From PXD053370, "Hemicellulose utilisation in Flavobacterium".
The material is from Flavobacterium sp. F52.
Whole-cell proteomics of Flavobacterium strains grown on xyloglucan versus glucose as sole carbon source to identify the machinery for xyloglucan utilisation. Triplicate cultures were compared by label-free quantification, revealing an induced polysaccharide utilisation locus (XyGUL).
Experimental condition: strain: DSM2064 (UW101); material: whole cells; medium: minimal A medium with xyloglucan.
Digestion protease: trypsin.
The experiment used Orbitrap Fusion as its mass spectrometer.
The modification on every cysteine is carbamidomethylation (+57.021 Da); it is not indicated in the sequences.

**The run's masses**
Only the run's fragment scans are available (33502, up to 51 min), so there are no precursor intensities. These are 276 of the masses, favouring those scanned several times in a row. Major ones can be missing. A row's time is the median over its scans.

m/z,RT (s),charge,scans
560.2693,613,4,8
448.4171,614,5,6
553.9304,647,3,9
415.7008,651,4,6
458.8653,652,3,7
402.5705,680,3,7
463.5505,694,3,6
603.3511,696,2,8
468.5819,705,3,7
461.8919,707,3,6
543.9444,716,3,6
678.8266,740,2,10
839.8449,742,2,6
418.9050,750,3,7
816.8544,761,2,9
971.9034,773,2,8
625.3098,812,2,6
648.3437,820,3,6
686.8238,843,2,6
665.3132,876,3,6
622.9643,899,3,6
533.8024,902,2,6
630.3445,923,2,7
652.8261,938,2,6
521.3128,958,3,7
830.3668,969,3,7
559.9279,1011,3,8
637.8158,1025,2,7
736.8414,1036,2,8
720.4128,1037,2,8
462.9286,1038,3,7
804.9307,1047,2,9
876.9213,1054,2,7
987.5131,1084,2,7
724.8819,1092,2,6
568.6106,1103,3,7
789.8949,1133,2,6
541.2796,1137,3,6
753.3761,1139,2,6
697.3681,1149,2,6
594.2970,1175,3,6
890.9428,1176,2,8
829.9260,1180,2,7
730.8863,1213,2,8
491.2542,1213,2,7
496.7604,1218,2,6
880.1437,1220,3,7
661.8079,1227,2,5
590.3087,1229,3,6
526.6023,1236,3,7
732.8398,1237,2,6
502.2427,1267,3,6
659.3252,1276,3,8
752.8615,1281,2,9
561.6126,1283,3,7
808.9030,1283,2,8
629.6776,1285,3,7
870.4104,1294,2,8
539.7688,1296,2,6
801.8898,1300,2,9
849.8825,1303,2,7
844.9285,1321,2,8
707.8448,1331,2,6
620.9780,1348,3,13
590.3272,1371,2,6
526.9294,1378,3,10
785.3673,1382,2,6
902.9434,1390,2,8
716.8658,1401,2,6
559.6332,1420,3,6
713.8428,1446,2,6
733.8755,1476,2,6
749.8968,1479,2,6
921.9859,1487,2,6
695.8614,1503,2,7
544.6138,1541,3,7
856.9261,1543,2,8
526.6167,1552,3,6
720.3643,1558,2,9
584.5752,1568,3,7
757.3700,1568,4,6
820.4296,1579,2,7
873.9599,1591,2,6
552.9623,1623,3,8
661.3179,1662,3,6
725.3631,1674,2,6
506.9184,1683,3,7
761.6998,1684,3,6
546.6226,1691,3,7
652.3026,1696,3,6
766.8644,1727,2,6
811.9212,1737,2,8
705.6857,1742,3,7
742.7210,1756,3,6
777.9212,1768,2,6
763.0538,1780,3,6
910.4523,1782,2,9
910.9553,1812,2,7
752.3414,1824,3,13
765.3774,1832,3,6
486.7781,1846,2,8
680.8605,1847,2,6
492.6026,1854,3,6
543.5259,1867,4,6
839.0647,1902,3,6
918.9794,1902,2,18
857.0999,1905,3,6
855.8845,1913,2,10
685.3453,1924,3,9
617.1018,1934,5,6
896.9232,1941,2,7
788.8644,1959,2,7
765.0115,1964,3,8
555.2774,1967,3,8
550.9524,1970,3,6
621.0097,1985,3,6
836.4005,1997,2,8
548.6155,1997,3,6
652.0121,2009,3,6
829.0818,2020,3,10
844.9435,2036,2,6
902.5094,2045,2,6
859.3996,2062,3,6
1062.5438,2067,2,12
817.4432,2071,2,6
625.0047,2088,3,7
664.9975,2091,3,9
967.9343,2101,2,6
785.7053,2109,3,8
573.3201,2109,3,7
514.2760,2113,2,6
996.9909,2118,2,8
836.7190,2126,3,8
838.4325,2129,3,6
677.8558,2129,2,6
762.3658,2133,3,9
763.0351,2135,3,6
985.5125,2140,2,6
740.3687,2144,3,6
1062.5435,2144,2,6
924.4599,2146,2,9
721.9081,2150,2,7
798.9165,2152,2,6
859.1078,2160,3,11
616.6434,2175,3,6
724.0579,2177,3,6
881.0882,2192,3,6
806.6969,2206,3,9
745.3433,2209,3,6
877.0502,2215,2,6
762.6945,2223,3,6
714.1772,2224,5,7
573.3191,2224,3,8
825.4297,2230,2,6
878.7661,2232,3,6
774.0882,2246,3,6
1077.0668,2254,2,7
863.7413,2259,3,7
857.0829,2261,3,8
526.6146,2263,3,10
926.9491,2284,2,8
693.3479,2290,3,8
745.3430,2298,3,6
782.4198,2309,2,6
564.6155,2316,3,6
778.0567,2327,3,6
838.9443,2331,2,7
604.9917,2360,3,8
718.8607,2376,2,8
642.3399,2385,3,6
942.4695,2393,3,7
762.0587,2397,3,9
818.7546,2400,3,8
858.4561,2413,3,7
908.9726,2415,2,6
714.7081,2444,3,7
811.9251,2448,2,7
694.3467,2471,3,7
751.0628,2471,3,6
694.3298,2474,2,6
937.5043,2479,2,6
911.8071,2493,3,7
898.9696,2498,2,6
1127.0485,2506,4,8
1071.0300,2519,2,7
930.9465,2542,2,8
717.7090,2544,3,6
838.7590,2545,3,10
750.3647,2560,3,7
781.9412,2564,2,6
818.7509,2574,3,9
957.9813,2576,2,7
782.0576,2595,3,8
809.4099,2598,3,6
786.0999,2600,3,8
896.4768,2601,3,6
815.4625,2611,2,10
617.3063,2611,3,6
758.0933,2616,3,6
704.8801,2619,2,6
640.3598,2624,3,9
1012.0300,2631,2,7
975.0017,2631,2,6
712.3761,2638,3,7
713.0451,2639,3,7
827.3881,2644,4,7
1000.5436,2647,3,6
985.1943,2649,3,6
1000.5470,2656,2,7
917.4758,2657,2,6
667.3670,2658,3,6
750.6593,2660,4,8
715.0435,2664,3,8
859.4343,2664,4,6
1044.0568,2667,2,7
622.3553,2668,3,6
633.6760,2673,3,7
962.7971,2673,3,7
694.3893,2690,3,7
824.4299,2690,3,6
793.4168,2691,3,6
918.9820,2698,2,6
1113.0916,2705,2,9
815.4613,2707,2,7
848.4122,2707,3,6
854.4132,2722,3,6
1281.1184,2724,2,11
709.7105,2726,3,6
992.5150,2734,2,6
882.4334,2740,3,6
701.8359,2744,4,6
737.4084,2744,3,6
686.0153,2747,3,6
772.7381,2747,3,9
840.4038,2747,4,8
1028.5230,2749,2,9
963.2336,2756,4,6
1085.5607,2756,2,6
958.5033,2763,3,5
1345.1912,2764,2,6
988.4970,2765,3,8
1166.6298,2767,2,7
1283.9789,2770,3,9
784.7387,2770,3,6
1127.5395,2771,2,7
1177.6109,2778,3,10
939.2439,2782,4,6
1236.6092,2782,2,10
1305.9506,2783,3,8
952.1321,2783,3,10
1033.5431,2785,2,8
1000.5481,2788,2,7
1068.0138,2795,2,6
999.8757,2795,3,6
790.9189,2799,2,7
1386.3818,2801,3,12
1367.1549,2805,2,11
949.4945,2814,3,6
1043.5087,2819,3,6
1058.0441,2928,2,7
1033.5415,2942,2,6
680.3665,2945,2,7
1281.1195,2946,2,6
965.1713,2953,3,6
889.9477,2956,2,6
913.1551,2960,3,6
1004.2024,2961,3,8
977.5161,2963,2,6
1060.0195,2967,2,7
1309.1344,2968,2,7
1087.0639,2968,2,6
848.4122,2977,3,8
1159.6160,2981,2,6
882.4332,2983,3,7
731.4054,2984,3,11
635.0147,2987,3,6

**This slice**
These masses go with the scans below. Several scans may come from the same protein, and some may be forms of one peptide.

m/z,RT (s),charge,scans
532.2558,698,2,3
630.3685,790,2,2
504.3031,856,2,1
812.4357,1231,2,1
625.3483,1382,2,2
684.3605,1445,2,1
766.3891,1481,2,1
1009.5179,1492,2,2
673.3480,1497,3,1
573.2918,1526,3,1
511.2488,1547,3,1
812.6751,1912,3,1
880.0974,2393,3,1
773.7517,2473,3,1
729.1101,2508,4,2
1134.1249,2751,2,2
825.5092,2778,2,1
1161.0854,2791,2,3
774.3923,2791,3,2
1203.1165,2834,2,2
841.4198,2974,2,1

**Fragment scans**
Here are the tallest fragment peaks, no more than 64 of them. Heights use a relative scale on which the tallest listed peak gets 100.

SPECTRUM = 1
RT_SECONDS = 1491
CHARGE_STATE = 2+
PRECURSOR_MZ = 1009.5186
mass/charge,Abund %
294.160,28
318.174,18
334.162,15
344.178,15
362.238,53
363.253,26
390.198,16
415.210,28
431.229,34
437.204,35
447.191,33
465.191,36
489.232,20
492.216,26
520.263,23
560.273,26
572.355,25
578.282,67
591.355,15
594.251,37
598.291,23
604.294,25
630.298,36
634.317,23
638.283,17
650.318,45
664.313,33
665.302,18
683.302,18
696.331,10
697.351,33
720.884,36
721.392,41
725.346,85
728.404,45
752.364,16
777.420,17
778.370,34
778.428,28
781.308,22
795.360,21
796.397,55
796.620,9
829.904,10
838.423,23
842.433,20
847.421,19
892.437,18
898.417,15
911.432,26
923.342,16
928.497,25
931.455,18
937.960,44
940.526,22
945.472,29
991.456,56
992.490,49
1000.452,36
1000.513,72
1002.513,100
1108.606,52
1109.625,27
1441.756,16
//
Peptide call: YATEIFANPANVHEVSKK
Estimated probability: 90%
Identified fragments:
- 344.178: TEI internal
- 362.238: y3
- 390.198: EIF internal
- 437.204: a4
- 447.191: b4-H2O
- 465.191: b4
- 560.273: b5-H2O
- 578.282: b5
- 697.351: a6
- 720.884: y13++
- 721.392: y13++ isotope
- 725.346: b6
- 777.420: y14++
- 778.370: b7-H2O
- 796.397: b7
- 892.437: b8-H2O
- 940.526: y8
- 1000.513: precursor-H2O++
- 1108.606: y10

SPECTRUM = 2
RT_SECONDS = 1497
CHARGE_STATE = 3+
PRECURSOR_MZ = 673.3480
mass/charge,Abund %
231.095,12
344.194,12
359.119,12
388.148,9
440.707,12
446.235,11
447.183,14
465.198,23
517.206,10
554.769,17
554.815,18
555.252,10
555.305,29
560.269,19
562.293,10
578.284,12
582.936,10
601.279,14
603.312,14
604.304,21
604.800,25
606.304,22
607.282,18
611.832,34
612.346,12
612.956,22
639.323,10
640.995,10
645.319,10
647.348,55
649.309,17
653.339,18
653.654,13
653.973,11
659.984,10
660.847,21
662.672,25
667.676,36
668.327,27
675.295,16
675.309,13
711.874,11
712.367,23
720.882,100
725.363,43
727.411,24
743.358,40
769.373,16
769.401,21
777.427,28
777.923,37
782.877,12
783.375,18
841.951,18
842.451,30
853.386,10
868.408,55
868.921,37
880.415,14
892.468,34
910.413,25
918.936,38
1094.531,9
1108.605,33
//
The same neutral mass as scan 1, in a different charge state and at about the same time. Recurring here: that scan's b4, b5, b6, y10, y13++ and y14++.
Peptide call: YATEIFANPANVHEVSKK
Estimated probability: 90%
Identified fragments:
- 447.183: b4-H2O
- 465.198: b4
- 554.815: y10++
- 560.269: b5-H2O
- 578.284: b5
- 603.312: y11-NH3++
- 611.832: y11++
- 647.348: y12++
- 667.676: precursor-NH3+++
- 711.874: y13-H2O++
- 712.367: y13-NH3++
- 720.882: y13++
- 725.363: b6
- 727.411: y6
- 777.427: y14++
- 777.923: y14++ isotope
- 841.951: y15++
- 842.451: y15++ isotope
- 892.468: y16++
- 910.413: b8
- 1108.605: y10

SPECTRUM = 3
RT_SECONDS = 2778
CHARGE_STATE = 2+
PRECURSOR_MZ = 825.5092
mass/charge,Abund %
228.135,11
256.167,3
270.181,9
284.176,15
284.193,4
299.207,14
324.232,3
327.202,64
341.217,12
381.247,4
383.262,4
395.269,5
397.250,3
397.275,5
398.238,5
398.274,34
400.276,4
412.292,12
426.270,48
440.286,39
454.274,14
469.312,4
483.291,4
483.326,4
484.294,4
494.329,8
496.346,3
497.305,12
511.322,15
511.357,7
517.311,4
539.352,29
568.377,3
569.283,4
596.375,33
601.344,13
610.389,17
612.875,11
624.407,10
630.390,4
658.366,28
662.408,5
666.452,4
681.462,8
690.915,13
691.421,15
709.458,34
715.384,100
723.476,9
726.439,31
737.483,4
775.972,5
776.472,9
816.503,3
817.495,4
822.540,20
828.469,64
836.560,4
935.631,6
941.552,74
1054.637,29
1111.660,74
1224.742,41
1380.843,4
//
Peptide call: VVAGVLGILLGGFGIHK
Estimated probability: 99%
Identified fragments:
- 228.135: VAG internal
- 270.181: b3
- 299.207: a4
- 327.202: b4
- 341.217: AGVL internal
- 383.262: VLGI internal
- 397.250: y3
- 398.274: a5
- 426.270: b5
- 454.274: y4
- 511.357: a6
- 539.352: b6
- 568.377: a7
- 596.375: b7
- 601.344: y5
- 612.875: y12++
- 658.366: y6
- 662.408: y13++
- 681.462: a8
- 690.915: y14++
- 691.421: y14++ isotope
- 709.458: b8
- 715.384: y7
- 726.439: y15++
- 775.972: y16++
- 776.472: y16++ isotope
- 816.503: precursor-H2O++
- 822.540: b9
- 828.469: y8
- 935.631: b10
- 941.552: y9
- 1054.637: y10
- 1111.660: y11
- 1224.742: y12
- 1380.843: y14

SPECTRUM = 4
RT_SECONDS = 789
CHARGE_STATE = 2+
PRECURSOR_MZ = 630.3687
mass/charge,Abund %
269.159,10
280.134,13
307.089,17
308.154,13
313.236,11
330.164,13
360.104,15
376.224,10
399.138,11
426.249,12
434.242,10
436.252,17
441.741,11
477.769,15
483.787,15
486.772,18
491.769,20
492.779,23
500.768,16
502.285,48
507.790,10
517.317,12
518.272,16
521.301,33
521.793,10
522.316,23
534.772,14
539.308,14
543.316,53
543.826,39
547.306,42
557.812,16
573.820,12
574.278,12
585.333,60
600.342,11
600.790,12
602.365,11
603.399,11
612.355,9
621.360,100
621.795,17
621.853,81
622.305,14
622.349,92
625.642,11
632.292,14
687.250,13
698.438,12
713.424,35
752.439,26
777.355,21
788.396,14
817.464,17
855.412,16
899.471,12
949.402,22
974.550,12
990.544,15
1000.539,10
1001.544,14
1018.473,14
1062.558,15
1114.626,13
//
Peptide call: LRDSLKGETIK
Estimated probability: 98%
Identified fragments:
- 441.741: b8-NH3++
- 486.772: y9-H2O++
- 491.769: b9-H2O++
- 500.768: b9++
- 547.306: y5
- 573.820: y10++
- 585.333: b5
- 621.360: precursor-H2O++
- 621.853: precursor-NH3++
- 622.349: precursor-NH3++ isotope
- 713.424: b6
- 752.439: b7-H2O
- 990.544: y9
- 1000.539: b9

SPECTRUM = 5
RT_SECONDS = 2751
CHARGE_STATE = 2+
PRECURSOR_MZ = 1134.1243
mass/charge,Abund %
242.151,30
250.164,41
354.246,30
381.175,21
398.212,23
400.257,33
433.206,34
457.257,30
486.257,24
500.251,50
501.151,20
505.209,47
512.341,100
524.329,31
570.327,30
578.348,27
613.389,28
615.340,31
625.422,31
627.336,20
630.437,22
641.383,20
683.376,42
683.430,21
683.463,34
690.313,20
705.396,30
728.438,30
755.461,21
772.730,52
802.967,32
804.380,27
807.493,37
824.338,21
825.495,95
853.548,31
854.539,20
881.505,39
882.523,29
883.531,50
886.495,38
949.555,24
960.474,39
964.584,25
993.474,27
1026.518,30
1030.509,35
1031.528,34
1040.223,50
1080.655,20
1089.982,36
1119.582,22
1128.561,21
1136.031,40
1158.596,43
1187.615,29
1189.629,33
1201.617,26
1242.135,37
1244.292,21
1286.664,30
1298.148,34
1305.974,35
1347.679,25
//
Peptide call: LLATLLEAGVVPVFCAITHDK
Estimated probability: 90%
From: Acetylglutamate kinase (argB, A0A444W0B0, Flavobacterium anhuiense)
Identified fragments:
- 500.251: y4
- 512.341: b5
- 625.422: b6
- 807.493: b8-H2O
- 825.495: b8
- 882.523: b9
- 1080.655: b11
- 1286.664: y11

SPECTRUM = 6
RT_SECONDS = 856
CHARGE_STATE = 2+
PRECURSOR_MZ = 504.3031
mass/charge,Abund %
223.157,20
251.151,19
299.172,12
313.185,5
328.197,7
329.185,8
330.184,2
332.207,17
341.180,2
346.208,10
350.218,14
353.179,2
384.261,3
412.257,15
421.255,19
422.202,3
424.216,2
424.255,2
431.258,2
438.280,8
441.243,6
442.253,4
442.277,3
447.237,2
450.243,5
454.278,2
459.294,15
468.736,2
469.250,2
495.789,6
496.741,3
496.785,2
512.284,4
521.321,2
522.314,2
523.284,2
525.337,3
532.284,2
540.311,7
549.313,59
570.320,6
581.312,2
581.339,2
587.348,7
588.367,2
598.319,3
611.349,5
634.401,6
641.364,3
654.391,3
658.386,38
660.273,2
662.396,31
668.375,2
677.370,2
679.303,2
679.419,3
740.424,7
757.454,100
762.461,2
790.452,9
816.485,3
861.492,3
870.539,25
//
Peptide call: HIVAQLQAK
Estimated probability: 99%
From: Acetylglutamate kinase (argB, A0A444W0B0, Flavobacterium anhuiense)
Identified fragments:
- 223.157: a2
- 251.151: b2
- 299.172: VAQ internal
- 313.185: AQL internal
- 328.197: y3-H2O
- 332.207: b3-H2O
- 346.208: y3
- 350.218: b3
- 412.257: IVAQ internal
- 421.255: b4
- 441.243: AQLQ internal
- 459.294: y4
- 495.789: precursor-NH3++
- 521.321: a5
- 532.284: b5-NH3
- 549.313: b5
- 570.320: y5-NH3
- 587.348: y5
- 634.401: a6
- 641.364: y6-NH3
- 658.386: y6
- 662.396: b6
- 740.424: y7-NH3
- 757.454: y7
- 762.461: a7
- 790.452: b7
- 861.492: b8
- 870.539: y8

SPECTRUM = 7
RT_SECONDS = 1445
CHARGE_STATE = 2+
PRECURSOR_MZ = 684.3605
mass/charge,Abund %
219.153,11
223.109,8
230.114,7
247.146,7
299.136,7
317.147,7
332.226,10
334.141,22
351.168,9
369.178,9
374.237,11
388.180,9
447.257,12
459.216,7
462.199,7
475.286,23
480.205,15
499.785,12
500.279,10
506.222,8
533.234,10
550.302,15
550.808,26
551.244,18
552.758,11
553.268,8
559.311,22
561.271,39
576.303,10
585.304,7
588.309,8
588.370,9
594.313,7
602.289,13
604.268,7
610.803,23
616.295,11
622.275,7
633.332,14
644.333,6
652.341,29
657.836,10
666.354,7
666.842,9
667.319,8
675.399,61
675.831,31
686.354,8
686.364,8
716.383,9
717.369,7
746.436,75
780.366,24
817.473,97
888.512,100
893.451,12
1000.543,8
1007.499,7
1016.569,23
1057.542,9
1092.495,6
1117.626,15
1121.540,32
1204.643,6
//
Peptide call: YSTQAAASITNIK
Estimated probability: 99%
From: Tetratricopeptide repeat-containing protein (SAMN02927916_1345, A0ABY0LH87, Flavobacterium anhuiense)
Identified fragments:
- 223.109: a2
- 230.114: TQ internal
- 334.141: b3-H2O
- 374.237: y3
- 388.180: STQA internal
- 462.199: b4-H2O
- 475.286: y4
- 480.205: b4
- 499.785: y10-H2O++
- 500.279: y10-NH3++
- 533.234: b5-H2O
- 550.302: y11-H2O++
- 551.244: b5
- 559.311: y11++
- 588.370: y5
- 594.313: y12-NH3++
- 604.268: b6-H2O
- 622.275: b6
- 675.399: y6
- 746.436: y7
- 817.473: y8
- 888.512: y9
- 1016.569: y10
- 1117.626: y11
- 1204.643: y12
Further peaks fit a co-eluting peptide: FVNNLM(+15.99)WDGKK (2+, m/z 684.34): y3 332.226, y4 447.257, b5 588.309, y5 633.332, y6 780.366, y7 893.451, y8 1007.499, y9 1121.540

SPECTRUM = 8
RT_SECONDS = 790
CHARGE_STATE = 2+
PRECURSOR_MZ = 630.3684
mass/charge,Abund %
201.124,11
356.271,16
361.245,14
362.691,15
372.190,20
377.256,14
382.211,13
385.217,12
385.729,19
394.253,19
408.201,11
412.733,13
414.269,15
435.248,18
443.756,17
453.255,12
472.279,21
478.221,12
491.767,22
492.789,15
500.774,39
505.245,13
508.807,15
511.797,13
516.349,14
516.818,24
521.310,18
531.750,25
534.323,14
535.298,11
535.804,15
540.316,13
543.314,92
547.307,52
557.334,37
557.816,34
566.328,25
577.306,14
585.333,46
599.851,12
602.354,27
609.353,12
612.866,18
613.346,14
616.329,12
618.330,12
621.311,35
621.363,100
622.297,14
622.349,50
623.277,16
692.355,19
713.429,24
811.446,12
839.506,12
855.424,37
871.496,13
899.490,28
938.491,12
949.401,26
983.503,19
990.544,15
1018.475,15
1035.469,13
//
The same precursor as scan 4 and at about the same time. The peaks in common include scan 4's b5, b6, b9++, y5 and y9.
Peptide call: LRDSLKGETIK
Estimated probability: 99%
Identified fragments:
- 361.245: y3
- 385.217: b3
- 385.729: b7++
- 472.279: y4-H2O
- 491.767: b9-H2O++
- 500.774: b9++
- 547.307: y5
- 585.333: b5
- 621.363: precursor-H2O++
- 713.429: b6
- 871.496: a8
- 899.490: b8
- 990.544: y9

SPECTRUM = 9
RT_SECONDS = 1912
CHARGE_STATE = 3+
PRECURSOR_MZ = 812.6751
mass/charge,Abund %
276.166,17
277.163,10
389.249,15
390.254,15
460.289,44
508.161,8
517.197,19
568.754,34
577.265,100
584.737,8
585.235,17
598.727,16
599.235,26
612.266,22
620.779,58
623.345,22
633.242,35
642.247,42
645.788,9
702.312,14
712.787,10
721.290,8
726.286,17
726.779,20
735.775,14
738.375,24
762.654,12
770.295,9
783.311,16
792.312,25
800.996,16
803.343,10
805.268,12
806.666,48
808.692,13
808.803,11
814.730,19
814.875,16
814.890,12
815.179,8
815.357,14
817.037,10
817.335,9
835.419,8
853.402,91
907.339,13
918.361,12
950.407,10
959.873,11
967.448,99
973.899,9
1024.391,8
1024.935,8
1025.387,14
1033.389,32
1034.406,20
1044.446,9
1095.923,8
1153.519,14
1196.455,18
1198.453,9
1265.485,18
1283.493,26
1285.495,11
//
Peptide call: DIDKDTDDDYSWNDDYAITR
Estimated probability: 99%
Identified fragments:
- 276.166: y2
- 389.249: y3
- 460.289: y4
- 517.197: b9++
- 568.754: y9-NH3++
- 577.265: y9++
- 598.727: b10++
- 612.266: y10-NH3++
- 620.779: y10++
- 623.345: y5
- 633.242: b11-H2O++
- 642.247: b11++
- 702.312: y11++
- 726.286: b12-H2O++
- 726.779: b12-NH3++
- 738.375: y6
- 783.311: b13-H2O++
- 792.312: b13++
- 803.343: b7
- 806.666: precursor-H2O+++
- 817.335: y13++
- 853.402: y7
- 907.339: b15++
- 918.361: b8
- 950.407: y8-NH3
- 967.448: y8
- 973.899: y16-H2O++
- 1024.391: b17++
- 1033.389: b9
- 1095.923: y18-NH3++
- 1153.519: y9
- 1196.455: b10
- 1265.485: b11-H2O
- 1283.493: b11

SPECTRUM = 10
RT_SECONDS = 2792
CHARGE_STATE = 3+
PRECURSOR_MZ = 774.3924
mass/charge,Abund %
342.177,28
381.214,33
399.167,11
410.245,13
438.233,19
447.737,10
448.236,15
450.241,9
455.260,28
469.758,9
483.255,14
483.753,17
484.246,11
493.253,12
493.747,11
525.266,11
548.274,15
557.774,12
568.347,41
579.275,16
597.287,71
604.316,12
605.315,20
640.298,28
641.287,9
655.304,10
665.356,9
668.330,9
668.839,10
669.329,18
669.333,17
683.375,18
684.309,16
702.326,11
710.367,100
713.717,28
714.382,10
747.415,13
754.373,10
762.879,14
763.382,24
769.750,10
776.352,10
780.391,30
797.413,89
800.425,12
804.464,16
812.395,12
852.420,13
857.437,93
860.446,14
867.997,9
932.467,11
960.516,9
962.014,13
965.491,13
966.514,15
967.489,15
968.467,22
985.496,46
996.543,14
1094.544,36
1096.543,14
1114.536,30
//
Peptide call: IGGNIIDNPAELEQFITDFSK
Estimated probability: 50%
Other candidates: IGGNIIDNPAELEQFLTDFSK, probability 50%
The I/L forms fit the peaks equally well.
From: Acetylglutamate kinase (argB, A0A444W0B0, Flavobacterium anhuiense)
Identified fragments, assuming the first:
- 342.177: b4
- 381.214: y3
- 438.233: b5-NH3
- 455.260: b5
- 484.246: y8-H2O++
- 493.253: y8++
- 557.774: y9++
- 568.347: b6
- 579.275: y5-H2O
- 597.287: y5
- 605.315: y10-H2O++
- 665.356: b7-H2O
- 683.375: b7
- 710.367: y6
- 754.373: y13-NH3++
- 762.879: y13++
- 763.382: y13++ isotope
- 780.391: b8-NH3
- 797.413: b8
- 857.437: y7
- 965.491: b10
- 967.489: y8-H2O
- 968.467: y8-NH3
- 985.496: y8
- 1094.544: b11
- 1096.543: y9-H2O
- 1114.536: y9

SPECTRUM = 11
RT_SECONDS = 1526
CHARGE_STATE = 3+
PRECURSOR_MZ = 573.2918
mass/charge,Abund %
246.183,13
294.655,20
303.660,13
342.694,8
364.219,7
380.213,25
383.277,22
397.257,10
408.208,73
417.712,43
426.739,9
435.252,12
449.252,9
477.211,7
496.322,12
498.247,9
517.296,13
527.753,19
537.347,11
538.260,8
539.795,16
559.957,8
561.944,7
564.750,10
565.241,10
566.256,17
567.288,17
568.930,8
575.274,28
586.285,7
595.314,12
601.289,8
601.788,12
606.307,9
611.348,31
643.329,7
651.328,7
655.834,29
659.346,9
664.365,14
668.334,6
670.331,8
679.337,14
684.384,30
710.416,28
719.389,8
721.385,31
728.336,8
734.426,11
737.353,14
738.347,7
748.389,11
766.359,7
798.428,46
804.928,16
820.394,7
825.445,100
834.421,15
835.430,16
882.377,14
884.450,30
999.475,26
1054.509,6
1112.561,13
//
Peptide call: RNHPTIDYGFVGDVK
Estimated probability: 99%
From: Acetylglutamate kinase (argB, A0A444W0B0, Flavobacterium anhuiense)
Identified fragments:
- 246.183: y2
- 294.655: b5-H2O++
- 303.660: b5++
- 380.213: a3
- 408.208: b3
- 417.712: b7++
- 449.252: HPTI internal
- 517.296: y5
- 527.753: b9++
- 567.288: precursor-H2O+++
- 601.289: b10++
- 606.307: b5
- 655.834: y12++
- 664.365: y6
- 670.331: b12-H2O++
- 679.337: b12++
- 719.389: b6
- 721.385: y7
- 728.336: b13-NH3++
- 834.421: b7
- 835.430: b7 isotope
- 884.450: y8
- 999.475: y9
- 1054.509: b9
- 1112.561: y10

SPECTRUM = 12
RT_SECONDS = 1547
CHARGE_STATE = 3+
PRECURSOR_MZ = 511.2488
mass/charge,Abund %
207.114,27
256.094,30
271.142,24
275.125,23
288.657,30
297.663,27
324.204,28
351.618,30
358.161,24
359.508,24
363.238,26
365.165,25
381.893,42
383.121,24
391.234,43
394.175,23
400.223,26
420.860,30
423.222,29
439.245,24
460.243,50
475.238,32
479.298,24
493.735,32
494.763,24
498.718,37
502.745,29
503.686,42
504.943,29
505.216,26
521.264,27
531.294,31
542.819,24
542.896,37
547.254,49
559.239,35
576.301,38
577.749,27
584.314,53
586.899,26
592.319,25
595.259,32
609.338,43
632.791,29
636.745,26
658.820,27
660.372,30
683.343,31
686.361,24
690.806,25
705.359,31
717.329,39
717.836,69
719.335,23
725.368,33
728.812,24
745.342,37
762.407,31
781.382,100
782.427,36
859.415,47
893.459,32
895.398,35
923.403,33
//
Peptide call: VHHTFEGDAFFPK
Estimated probability: 90%
Identified fragments:
- 391.234: y3
- 475.238: b4
- 592.319: y5-NH3
- 609.338: y5
- 781.382: y7
- 895.398: a8
- 923.403: b8

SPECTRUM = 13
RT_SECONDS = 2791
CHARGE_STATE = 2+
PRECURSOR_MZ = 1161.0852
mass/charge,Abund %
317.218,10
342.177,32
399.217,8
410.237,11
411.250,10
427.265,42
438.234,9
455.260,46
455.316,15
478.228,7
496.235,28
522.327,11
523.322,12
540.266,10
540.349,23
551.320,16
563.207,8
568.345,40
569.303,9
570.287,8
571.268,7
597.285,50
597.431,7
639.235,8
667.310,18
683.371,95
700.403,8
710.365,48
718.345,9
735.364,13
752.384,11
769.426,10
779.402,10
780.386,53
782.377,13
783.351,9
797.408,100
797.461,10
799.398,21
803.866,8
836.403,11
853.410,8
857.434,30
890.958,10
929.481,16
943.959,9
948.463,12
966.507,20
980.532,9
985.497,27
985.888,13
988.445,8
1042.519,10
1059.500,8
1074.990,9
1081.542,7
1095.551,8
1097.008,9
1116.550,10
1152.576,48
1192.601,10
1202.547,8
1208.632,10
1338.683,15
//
Peptide call: IGGNIIDNPAELEQFITDFSK
Estimated probability: 50%
Other candidates: IGGNIIDNPAELEQFLTDFSK, probability 50%
The I/L forms fit the peaks equally well.
From: Acetylglutamate kinase (argB, A0A444W0B0, Flavobacterium anhuiense)
Identified fragments, assuming the first:
- 342.177: b4
- 427.265: a5
- 438.234: b5-NH3
- 455.260: b5
- 478.228: y4-H2O
- 496.235: y4
- 540.266: PAELE internal
- 540.349: a6
- 551.320: b6-NH3
- 568.345: b6
- 597.285: y5
- 683.371: b7
- 710.365: y6
- 779.402: b8-H2O
- 780.386: b8-NH3
- 797.408: b8
- 857.434: y7
- 948.463: b10-NH3
- 985.497: y8
- 1095.551: y20-H2O++
- 1152.576: precursor-NH3++

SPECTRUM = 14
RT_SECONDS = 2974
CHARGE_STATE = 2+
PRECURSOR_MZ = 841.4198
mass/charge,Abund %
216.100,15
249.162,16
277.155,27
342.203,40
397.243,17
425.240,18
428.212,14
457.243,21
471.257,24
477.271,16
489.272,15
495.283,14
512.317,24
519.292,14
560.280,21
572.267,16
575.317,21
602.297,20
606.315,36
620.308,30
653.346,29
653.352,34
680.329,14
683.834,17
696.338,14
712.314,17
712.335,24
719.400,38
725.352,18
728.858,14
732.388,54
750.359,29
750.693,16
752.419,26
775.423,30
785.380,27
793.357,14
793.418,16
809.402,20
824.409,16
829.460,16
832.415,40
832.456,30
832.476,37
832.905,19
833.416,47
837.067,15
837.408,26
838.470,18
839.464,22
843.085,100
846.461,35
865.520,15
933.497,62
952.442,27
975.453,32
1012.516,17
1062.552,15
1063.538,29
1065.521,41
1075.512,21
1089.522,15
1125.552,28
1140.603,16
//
Peptide call: GALNTYESATVSLEAR
Estimated probability: 90%
Identified fragments:
- 457.243: b5
- 471.257: y4-NH3
- 575.317: y5
- 602.297: b6-H2O
- 620.308: b6
- 712.335: y13-NH3++
- 775.423: y7
- 832.415: precursor-H2O++
- 832.905: precursor-NH3++
- 846.461: y8
- 933.497: y9
- 1062.552: y10
- 1089.522: b11-H2O

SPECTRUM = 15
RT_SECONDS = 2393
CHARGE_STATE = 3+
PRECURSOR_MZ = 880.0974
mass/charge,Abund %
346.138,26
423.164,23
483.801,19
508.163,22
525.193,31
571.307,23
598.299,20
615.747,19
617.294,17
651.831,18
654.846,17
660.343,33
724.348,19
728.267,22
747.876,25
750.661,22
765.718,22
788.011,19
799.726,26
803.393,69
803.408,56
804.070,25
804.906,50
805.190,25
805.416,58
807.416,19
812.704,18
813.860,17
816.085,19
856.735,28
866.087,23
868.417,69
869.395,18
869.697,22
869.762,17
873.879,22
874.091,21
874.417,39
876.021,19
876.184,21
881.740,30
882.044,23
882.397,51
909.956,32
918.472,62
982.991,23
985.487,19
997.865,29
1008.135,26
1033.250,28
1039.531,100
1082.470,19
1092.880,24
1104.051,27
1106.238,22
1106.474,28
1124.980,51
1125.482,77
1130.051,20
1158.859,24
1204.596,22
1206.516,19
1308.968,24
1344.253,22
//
Peptide call: ETNSELENINWISTHDLQEPLR
Estimated probability: 90%
Identified fragments:
- 598.299: y10++
- 654.846: y11++
- 747.876: y12++
- 803.393: y20+++
- 804.906: y13++
- 874.091: precursor-H2O+++
- 874.417: precursor-NH3+++
- 909.956: y15-NH3++
- 918.472: y15++
- 982.991: y16++
- 1039.531: y17++
- 1104.051: y18++
- 1204.596: y20++

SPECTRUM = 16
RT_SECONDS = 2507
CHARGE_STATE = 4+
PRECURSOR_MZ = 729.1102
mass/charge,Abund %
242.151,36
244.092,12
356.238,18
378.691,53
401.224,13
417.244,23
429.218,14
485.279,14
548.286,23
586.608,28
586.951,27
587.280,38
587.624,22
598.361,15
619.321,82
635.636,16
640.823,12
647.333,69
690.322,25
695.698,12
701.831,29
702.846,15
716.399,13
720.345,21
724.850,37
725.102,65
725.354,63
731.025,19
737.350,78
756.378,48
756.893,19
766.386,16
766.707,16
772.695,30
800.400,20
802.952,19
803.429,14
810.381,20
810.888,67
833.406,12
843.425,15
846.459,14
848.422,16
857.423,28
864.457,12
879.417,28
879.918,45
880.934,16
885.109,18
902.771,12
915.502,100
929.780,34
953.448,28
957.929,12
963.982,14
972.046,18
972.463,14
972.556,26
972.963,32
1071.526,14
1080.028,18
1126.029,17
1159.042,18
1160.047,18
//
Peptide call: KDQLLFTYFHFASSEELTHAMLER
Estimated probability: 99%
Identified fragments:
- 242.151: QL internal
- 244.092: DQ internal
- 378.691: y6++
- 417.244: y3
- 429.218: y7++
- 485.279: b4
- 548.286: y4
- 586.608: y15+++
- 598.361: b5
- 619.321: y5
- 635.636: y16+++
- 647.333: b10++
- 701.831: y12++
- 724.850: precursor-NH3++++
- 725.102: precursor-NH3++++ isotope
- 725.354: precursor-NH3++++ 2nd isotope
- 737.350: y13++
- 756.378: y6
- 772.695: y19+++
- 810.381: y20+++
- 810.888: y14++
- 843.425: b14++
- 846.459: b7
- 857.423: y7
- 879.417: y15++
- 879.918: y15++ isotope
- 972.463: b16++

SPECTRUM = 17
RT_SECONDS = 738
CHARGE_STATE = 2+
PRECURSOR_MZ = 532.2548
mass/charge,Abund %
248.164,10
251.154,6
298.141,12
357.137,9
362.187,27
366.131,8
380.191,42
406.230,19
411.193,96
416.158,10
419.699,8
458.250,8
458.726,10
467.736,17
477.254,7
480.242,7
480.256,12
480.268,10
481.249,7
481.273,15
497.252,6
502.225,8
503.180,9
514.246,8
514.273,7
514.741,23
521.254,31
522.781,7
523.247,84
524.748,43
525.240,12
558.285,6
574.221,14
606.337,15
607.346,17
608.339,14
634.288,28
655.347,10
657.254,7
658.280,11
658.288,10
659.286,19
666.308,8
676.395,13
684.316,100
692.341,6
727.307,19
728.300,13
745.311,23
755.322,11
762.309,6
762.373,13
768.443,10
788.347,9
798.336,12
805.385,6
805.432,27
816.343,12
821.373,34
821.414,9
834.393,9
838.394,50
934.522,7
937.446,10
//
Peptide call: ELHYDSATK
Estimated probability: 99%
Identified fragments:
- 380.191: b3
- 406.230: y4
- 411.193: y7++
- 458.726: y8-H2O++
- 467.736: y8++
- 521.254: y5
- 523.247: precursor-H2O++
- 525.240: b4-H2O
- 658.280: b5
- 666.308: y6-H2O
- 684.316: y6
- 727.307: b6-H2O
- 745.311: b6
- 798.336: b7-H2O
- 816.343: b7
- 821.373: y7

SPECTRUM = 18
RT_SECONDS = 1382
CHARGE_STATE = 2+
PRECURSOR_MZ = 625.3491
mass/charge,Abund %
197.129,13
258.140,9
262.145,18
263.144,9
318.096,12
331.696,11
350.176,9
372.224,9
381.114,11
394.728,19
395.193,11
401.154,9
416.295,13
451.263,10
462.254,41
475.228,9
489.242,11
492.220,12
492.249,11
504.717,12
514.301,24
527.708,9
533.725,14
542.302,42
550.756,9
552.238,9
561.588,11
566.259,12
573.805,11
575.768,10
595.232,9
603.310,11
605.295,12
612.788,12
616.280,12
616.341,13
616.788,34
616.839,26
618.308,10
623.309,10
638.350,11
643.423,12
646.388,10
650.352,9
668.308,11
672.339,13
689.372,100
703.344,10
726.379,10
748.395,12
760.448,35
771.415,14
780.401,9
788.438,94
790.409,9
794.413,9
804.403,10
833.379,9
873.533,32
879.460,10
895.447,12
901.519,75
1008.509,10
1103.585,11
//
Peptide call: RNATVFVISDK
Estimated probability: 98%
Identified fragments:
- 263.144: b5-NH3++
- 394.728: b7++
- 451.263: b8++
- 462.254: y4
- 542.302: b5
- 616.341: precursor-H2O++
- 616.839: precursor-NH3++
- 672.339: b6-NH3
- 689.372: b6
- 760.448: a7
- 771.415: b7-NH3
- 788.438: b7
- 873.533: a8
- 901.519: b8
- 1103.585: b10

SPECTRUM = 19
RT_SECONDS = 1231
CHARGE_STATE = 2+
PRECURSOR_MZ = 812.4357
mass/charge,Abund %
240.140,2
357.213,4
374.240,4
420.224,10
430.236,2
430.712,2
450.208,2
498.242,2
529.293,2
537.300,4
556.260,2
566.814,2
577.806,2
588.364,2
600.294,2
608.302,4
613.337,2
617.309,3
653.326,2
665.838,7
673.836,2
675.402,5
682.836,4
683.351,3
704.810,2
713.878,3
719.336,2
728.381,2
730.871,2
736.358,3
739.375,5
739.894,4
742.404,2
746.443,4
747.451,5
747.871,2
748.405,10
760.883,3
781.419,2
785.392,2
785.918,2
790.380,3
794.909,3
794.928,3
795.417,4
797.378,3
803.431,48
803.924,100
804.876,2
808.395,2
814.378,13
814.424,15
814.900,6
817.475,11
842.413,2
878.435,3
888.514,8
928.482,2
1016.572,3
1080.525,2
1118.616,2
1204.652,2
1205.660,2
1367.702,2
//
Compared with scan 7, this peptide measures about 256.15 Da heavier. The peaks in common include that scan's y3, y5, y6, y7, y8, y9, y10 and y12. Moved by the same mass: scan 7's b4 to 736.358 (b6 here), b6 to 878.435 (b8 here).
Peptide call: QKYSTQAAASITNIK
Estimated probability: 99%
From: Tetratricopeptide repeat-containing protein (SAMN02927916_1345, A0ABY0LH87, Flavobacterium anhuiense)
Identified fragments:
- 357.213: y3-NH3
- 374.240: y3
- 420.224: b3
- 430.712: b8-H2O++
- 588.364: y5
- 608.302: b5
- 617.309: b12-NH3++
- 673.836: b13-H2O++
- 675.402: y6
- 682.836: b13++
- 719.336: b6-NH3
- 730.871: b14-NH3++
- 736.358: b6
- 739.375: b14++
- 739.894: y14-NH3++
- 746.443: y7
- 748.405: y14++
- 790.380: b7-NH3
- 803.431: precursor-H2O++
- 803.924: precursor-NH3++
- 817.475: y8
- 878.435: b8
- 888.514: y9
- 1016.572: y10
- 1204.652: y12
- 1205.660: y12 isotope
- 1367.702: y13

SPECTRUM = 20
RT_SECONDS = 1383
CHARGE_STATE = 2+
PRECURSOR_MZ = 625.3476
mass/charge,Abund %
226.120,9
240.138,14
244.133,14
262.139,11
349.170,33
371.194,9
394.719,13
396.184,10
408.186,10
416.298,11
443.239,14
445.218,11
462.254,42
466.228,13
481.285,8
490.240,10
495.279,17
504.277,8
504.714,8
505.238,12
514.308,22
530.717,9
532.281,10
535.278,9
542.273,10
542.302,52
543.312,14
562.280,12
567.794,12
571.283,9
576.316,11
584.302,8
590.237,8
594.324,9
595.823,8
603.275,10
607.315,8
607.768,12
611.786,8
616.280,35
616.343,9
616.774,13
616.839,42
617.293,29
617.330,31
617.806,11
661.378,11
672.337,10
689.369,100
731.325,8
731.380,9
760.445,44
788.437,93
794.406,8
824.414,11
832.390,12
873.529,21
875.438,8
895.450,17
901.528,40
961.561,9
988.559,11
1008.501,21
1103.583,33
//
The same precursor as scan 18 and at about the same time. Shared peaks include scan 18's b5, b6, b7, b7++, b8, b10 and y4.
Peptide call: RNATVFVISDK
Estimated probability: 99%
Identified fragments:
- 262.139: y2
- 349.170: y3
- 394.719: b7++
- 443.239: b4
- 462.254: y4
- 514.308: a5
- 542.302: b5
- 543.312: y5-H2O
- 616.343: precursor-H2O++
- 616.839: precursor-NH3++
- 661.378: a6
- 672.337: b6-NH3
- 689.369: b6
- 760.445: a7
- 788.437: b7
- 873.529: a8
- 901.528: b8
- 988.559: b9
- 1103.583: b10

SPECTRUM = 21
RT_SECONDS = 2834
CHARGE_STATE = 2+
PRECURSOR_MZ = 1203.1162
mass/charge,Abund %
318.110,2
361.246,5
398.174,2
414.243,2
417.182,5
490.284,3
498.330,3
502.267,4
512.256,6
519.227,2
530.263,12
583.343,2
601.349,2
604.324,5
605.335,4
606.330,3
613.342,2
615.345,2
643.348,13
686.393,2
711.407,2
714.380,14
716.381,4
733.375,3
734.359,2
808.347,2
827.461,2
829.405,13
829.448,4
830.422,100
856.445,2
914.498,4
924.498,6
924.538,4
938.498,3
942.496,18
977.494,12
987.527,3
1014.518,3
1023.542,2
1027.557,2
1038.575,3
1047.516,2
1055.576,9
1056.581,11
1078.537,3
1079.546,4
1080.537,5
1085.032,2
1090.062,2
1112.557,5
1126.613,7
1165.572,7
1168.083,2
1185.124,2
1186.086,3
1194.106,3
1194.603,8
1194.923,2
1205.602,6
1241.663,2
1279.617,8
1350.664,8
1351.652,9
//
Peptide call: EVMGILADLLANSTFPENELTK
Estimated probability: 99%
Identified fragments:
- 361.246: y3
- 417.182: b4
- 490.284: y4
- 502.267: a5
- 512.256: b5-H2O
- 530.263: b5
- 604.324: y5
- 643.348: b6
- 686.393: a7
- 714.380: b7
- 733.375: y6
- 829.405: b8
- 830.422: y7
- 914.498: a9
- 924.498: b9-H2O
- 938.498: y17++
- 942.496: b9
- 977.494: y8
- 1014.518: y19-H2O++
- 1023.542: y19++
- 1055.576: b10
- 1056.581: b10 isotope
- 1078.537: y9
- 1080.537: y20-NH3++
- 1126.613: b11
- 1165.572: y10
- 1194.106: precursor-H2O++
- 1194.603: precursor-NH3++
- 1279.617: y11
- 1350.664: y12

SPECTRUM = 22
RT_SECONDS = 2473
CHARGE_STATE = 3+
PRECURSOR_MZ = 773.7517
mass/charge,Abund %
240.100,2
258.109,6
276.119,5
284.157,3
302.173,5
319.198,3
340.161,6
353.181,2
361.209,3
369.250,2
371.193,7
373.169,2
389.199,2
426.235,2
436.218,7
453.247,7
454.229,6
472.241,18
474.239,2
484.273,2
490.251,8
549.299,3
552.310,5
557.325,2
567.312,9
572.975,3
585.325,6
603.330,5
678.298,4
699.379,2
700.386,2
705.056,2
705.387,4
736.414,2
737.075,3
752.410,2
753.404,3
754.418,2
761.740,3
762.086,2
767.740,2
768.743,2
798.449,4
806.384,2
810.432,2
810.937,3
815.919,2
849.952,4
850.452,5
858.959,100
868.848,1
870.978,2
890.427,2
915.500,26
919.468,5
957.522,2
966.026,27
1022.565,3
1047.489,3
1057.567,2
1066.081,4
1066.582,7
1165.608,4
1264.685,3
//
Peptide call: TSSITIPNQIVFVIKDEDATK
Estimated probability: 99%
Identified fragments:
- 258.109: b3-H2O
- 276.119: b3
- 302.173: y3-NH3
- 319.198: y3
- 340.161: PNQ internal
- 361.209: a4
- 371.193: b4-H2O
- 373.169: KDE internal
- 389.199: b4
- 426.235: TIPN internal
- 453.247: IPNQ internal
- 472.241: b5-H2O
- 490.251: b5
- 552.310: PNQIV internal
- 585.325: b6-H2O
- 603.330: b6
- 678.298: y6
- 699.379: PNQIVF internal
- 700.386: b7
- 753.404: y13++
- 767.740: precursor-H2O+++
- 806.384: y7
- 810.432: y14++
- 810.937: y14++ isotope
- 849.952: y15-H2O++
- 850.452: y15-NH3++
- 858.959: y15++
- 915.500: y16++
- 919.468: y8
- 957.522: y17-NH3++
- 966.026: y17++
- 1022.565: y18++
- 1057.567: y19-NH3++
- 1066.081: y19++
- 1066.582: y19++ isotope
- 1165.608: y10
- 1264.685: y11

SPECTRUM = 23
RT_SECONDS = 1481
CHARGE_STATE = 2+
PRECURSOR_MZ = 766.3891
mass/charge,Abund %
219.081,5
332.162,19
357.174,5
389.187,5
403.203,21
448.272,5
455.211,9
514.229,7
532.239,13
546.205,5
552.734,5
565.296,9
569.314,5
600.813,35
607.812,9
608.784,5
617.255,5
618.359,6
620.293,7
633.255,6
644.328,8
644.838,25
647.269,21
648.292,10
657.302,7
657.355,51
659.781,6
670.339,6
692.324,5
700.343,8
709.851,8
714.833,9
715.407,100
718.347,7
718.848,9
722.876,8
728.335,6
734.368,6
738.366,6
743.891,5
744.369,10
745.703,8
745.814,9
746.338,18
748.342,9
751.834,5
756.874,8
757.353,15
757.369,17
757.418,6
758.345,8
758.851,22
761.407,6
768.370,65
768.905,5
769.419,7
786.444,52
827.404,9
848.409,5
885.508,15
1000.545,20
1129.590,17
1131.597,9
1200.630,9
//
Peptide call: SMLAEDVAPSRLDK
Estimated probability: 99%
Identified fragments:
- 219.081: b2
- 332.162: b3
- 403.203: b4
- 514.229: b5-H2O
- 532.239: b5
- 565.296: y10++
- 600.813: y11++
- 618.359: y5
- 647.269: b6
- 657.355: y12++
- 715.407: y6
- 718.347: a7
- 722.876: y13++
- 728.335: b7-H2O
- 746.338: b7
- 769.419: y7-NH3
- 786.444: y7
- 885.508: y8
- 1000.545: y9
- 1129.590: y10
- 1200.630: y11

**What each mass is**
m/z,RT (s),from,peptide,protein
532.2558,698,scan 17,ELHYDSATK,-
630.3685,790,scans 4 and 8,LRDSLKGETIK,-
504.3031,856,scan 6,HIVAQLQAK,argB
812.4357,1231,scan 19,QKYSTQAAASITNIK,Tetratricopeptide repeat-containing protein (A0ABY0LH87)
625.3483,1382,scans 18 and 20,RNATVFVISDK,-
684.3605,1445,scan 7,YSTQAAASITNIK,Tetratricopeptide repeat-containing protein (A0ABY0LH87)
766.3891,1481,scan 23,SMLAEDVAPSRLDK,-
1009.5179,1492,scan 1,YATEIFANPANVHEVSKK,-
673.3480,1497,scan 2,YATEIFANPANVHEVSKK,-
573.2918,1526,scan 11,RNHPTIDYGFVGDVK,argB
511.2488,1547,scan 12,VHHTFEGDAFFPK,-
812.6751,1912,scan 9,DIDKDTDDDYSWNDDYAITR,-
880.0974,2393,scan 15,ETNSELENINWISTHDLQEPLR,-
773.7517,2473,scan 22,TSSITIPNQIVFVIKDEDATK,-
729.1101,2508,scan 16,KDQLLFTYFHFASSEELTHAMLER,-
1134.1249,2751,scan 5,LLATLLEAGVVPVFCAITHDK,argB
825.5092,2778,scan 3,VVAGVLGILLGGFGIHK,-
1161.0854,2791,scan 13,IGGNIIDNPAELEQFITDFSK (I or L uncertain),argB
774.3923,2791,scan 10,IGGNIIDNPAELEQFITDFSK (I or L uncertain),argB
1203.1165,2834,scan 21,EVMGILADLLANSTFPENELTK,-
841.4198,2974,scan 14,GALNTYESATVSLEAR,-

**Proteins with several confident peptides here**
- Scans 5, 6, 10, 11 and 13: 4 peptides of Acetylglutamate kinase (argB, A0A444W0B0, Flavobacterium anhuiense). These scans cover residues 9-29, 83-91, 111-125 and 131-151 of its 258 residues.
- Scans 7 and 19: 2 peptides of Tetratricopeptide repeat-containing protein (SAMN02927916_1345, A0ABY0LH87, Flavobacterium anhuiense). These scans cover residues 104-118 of its 422 residues.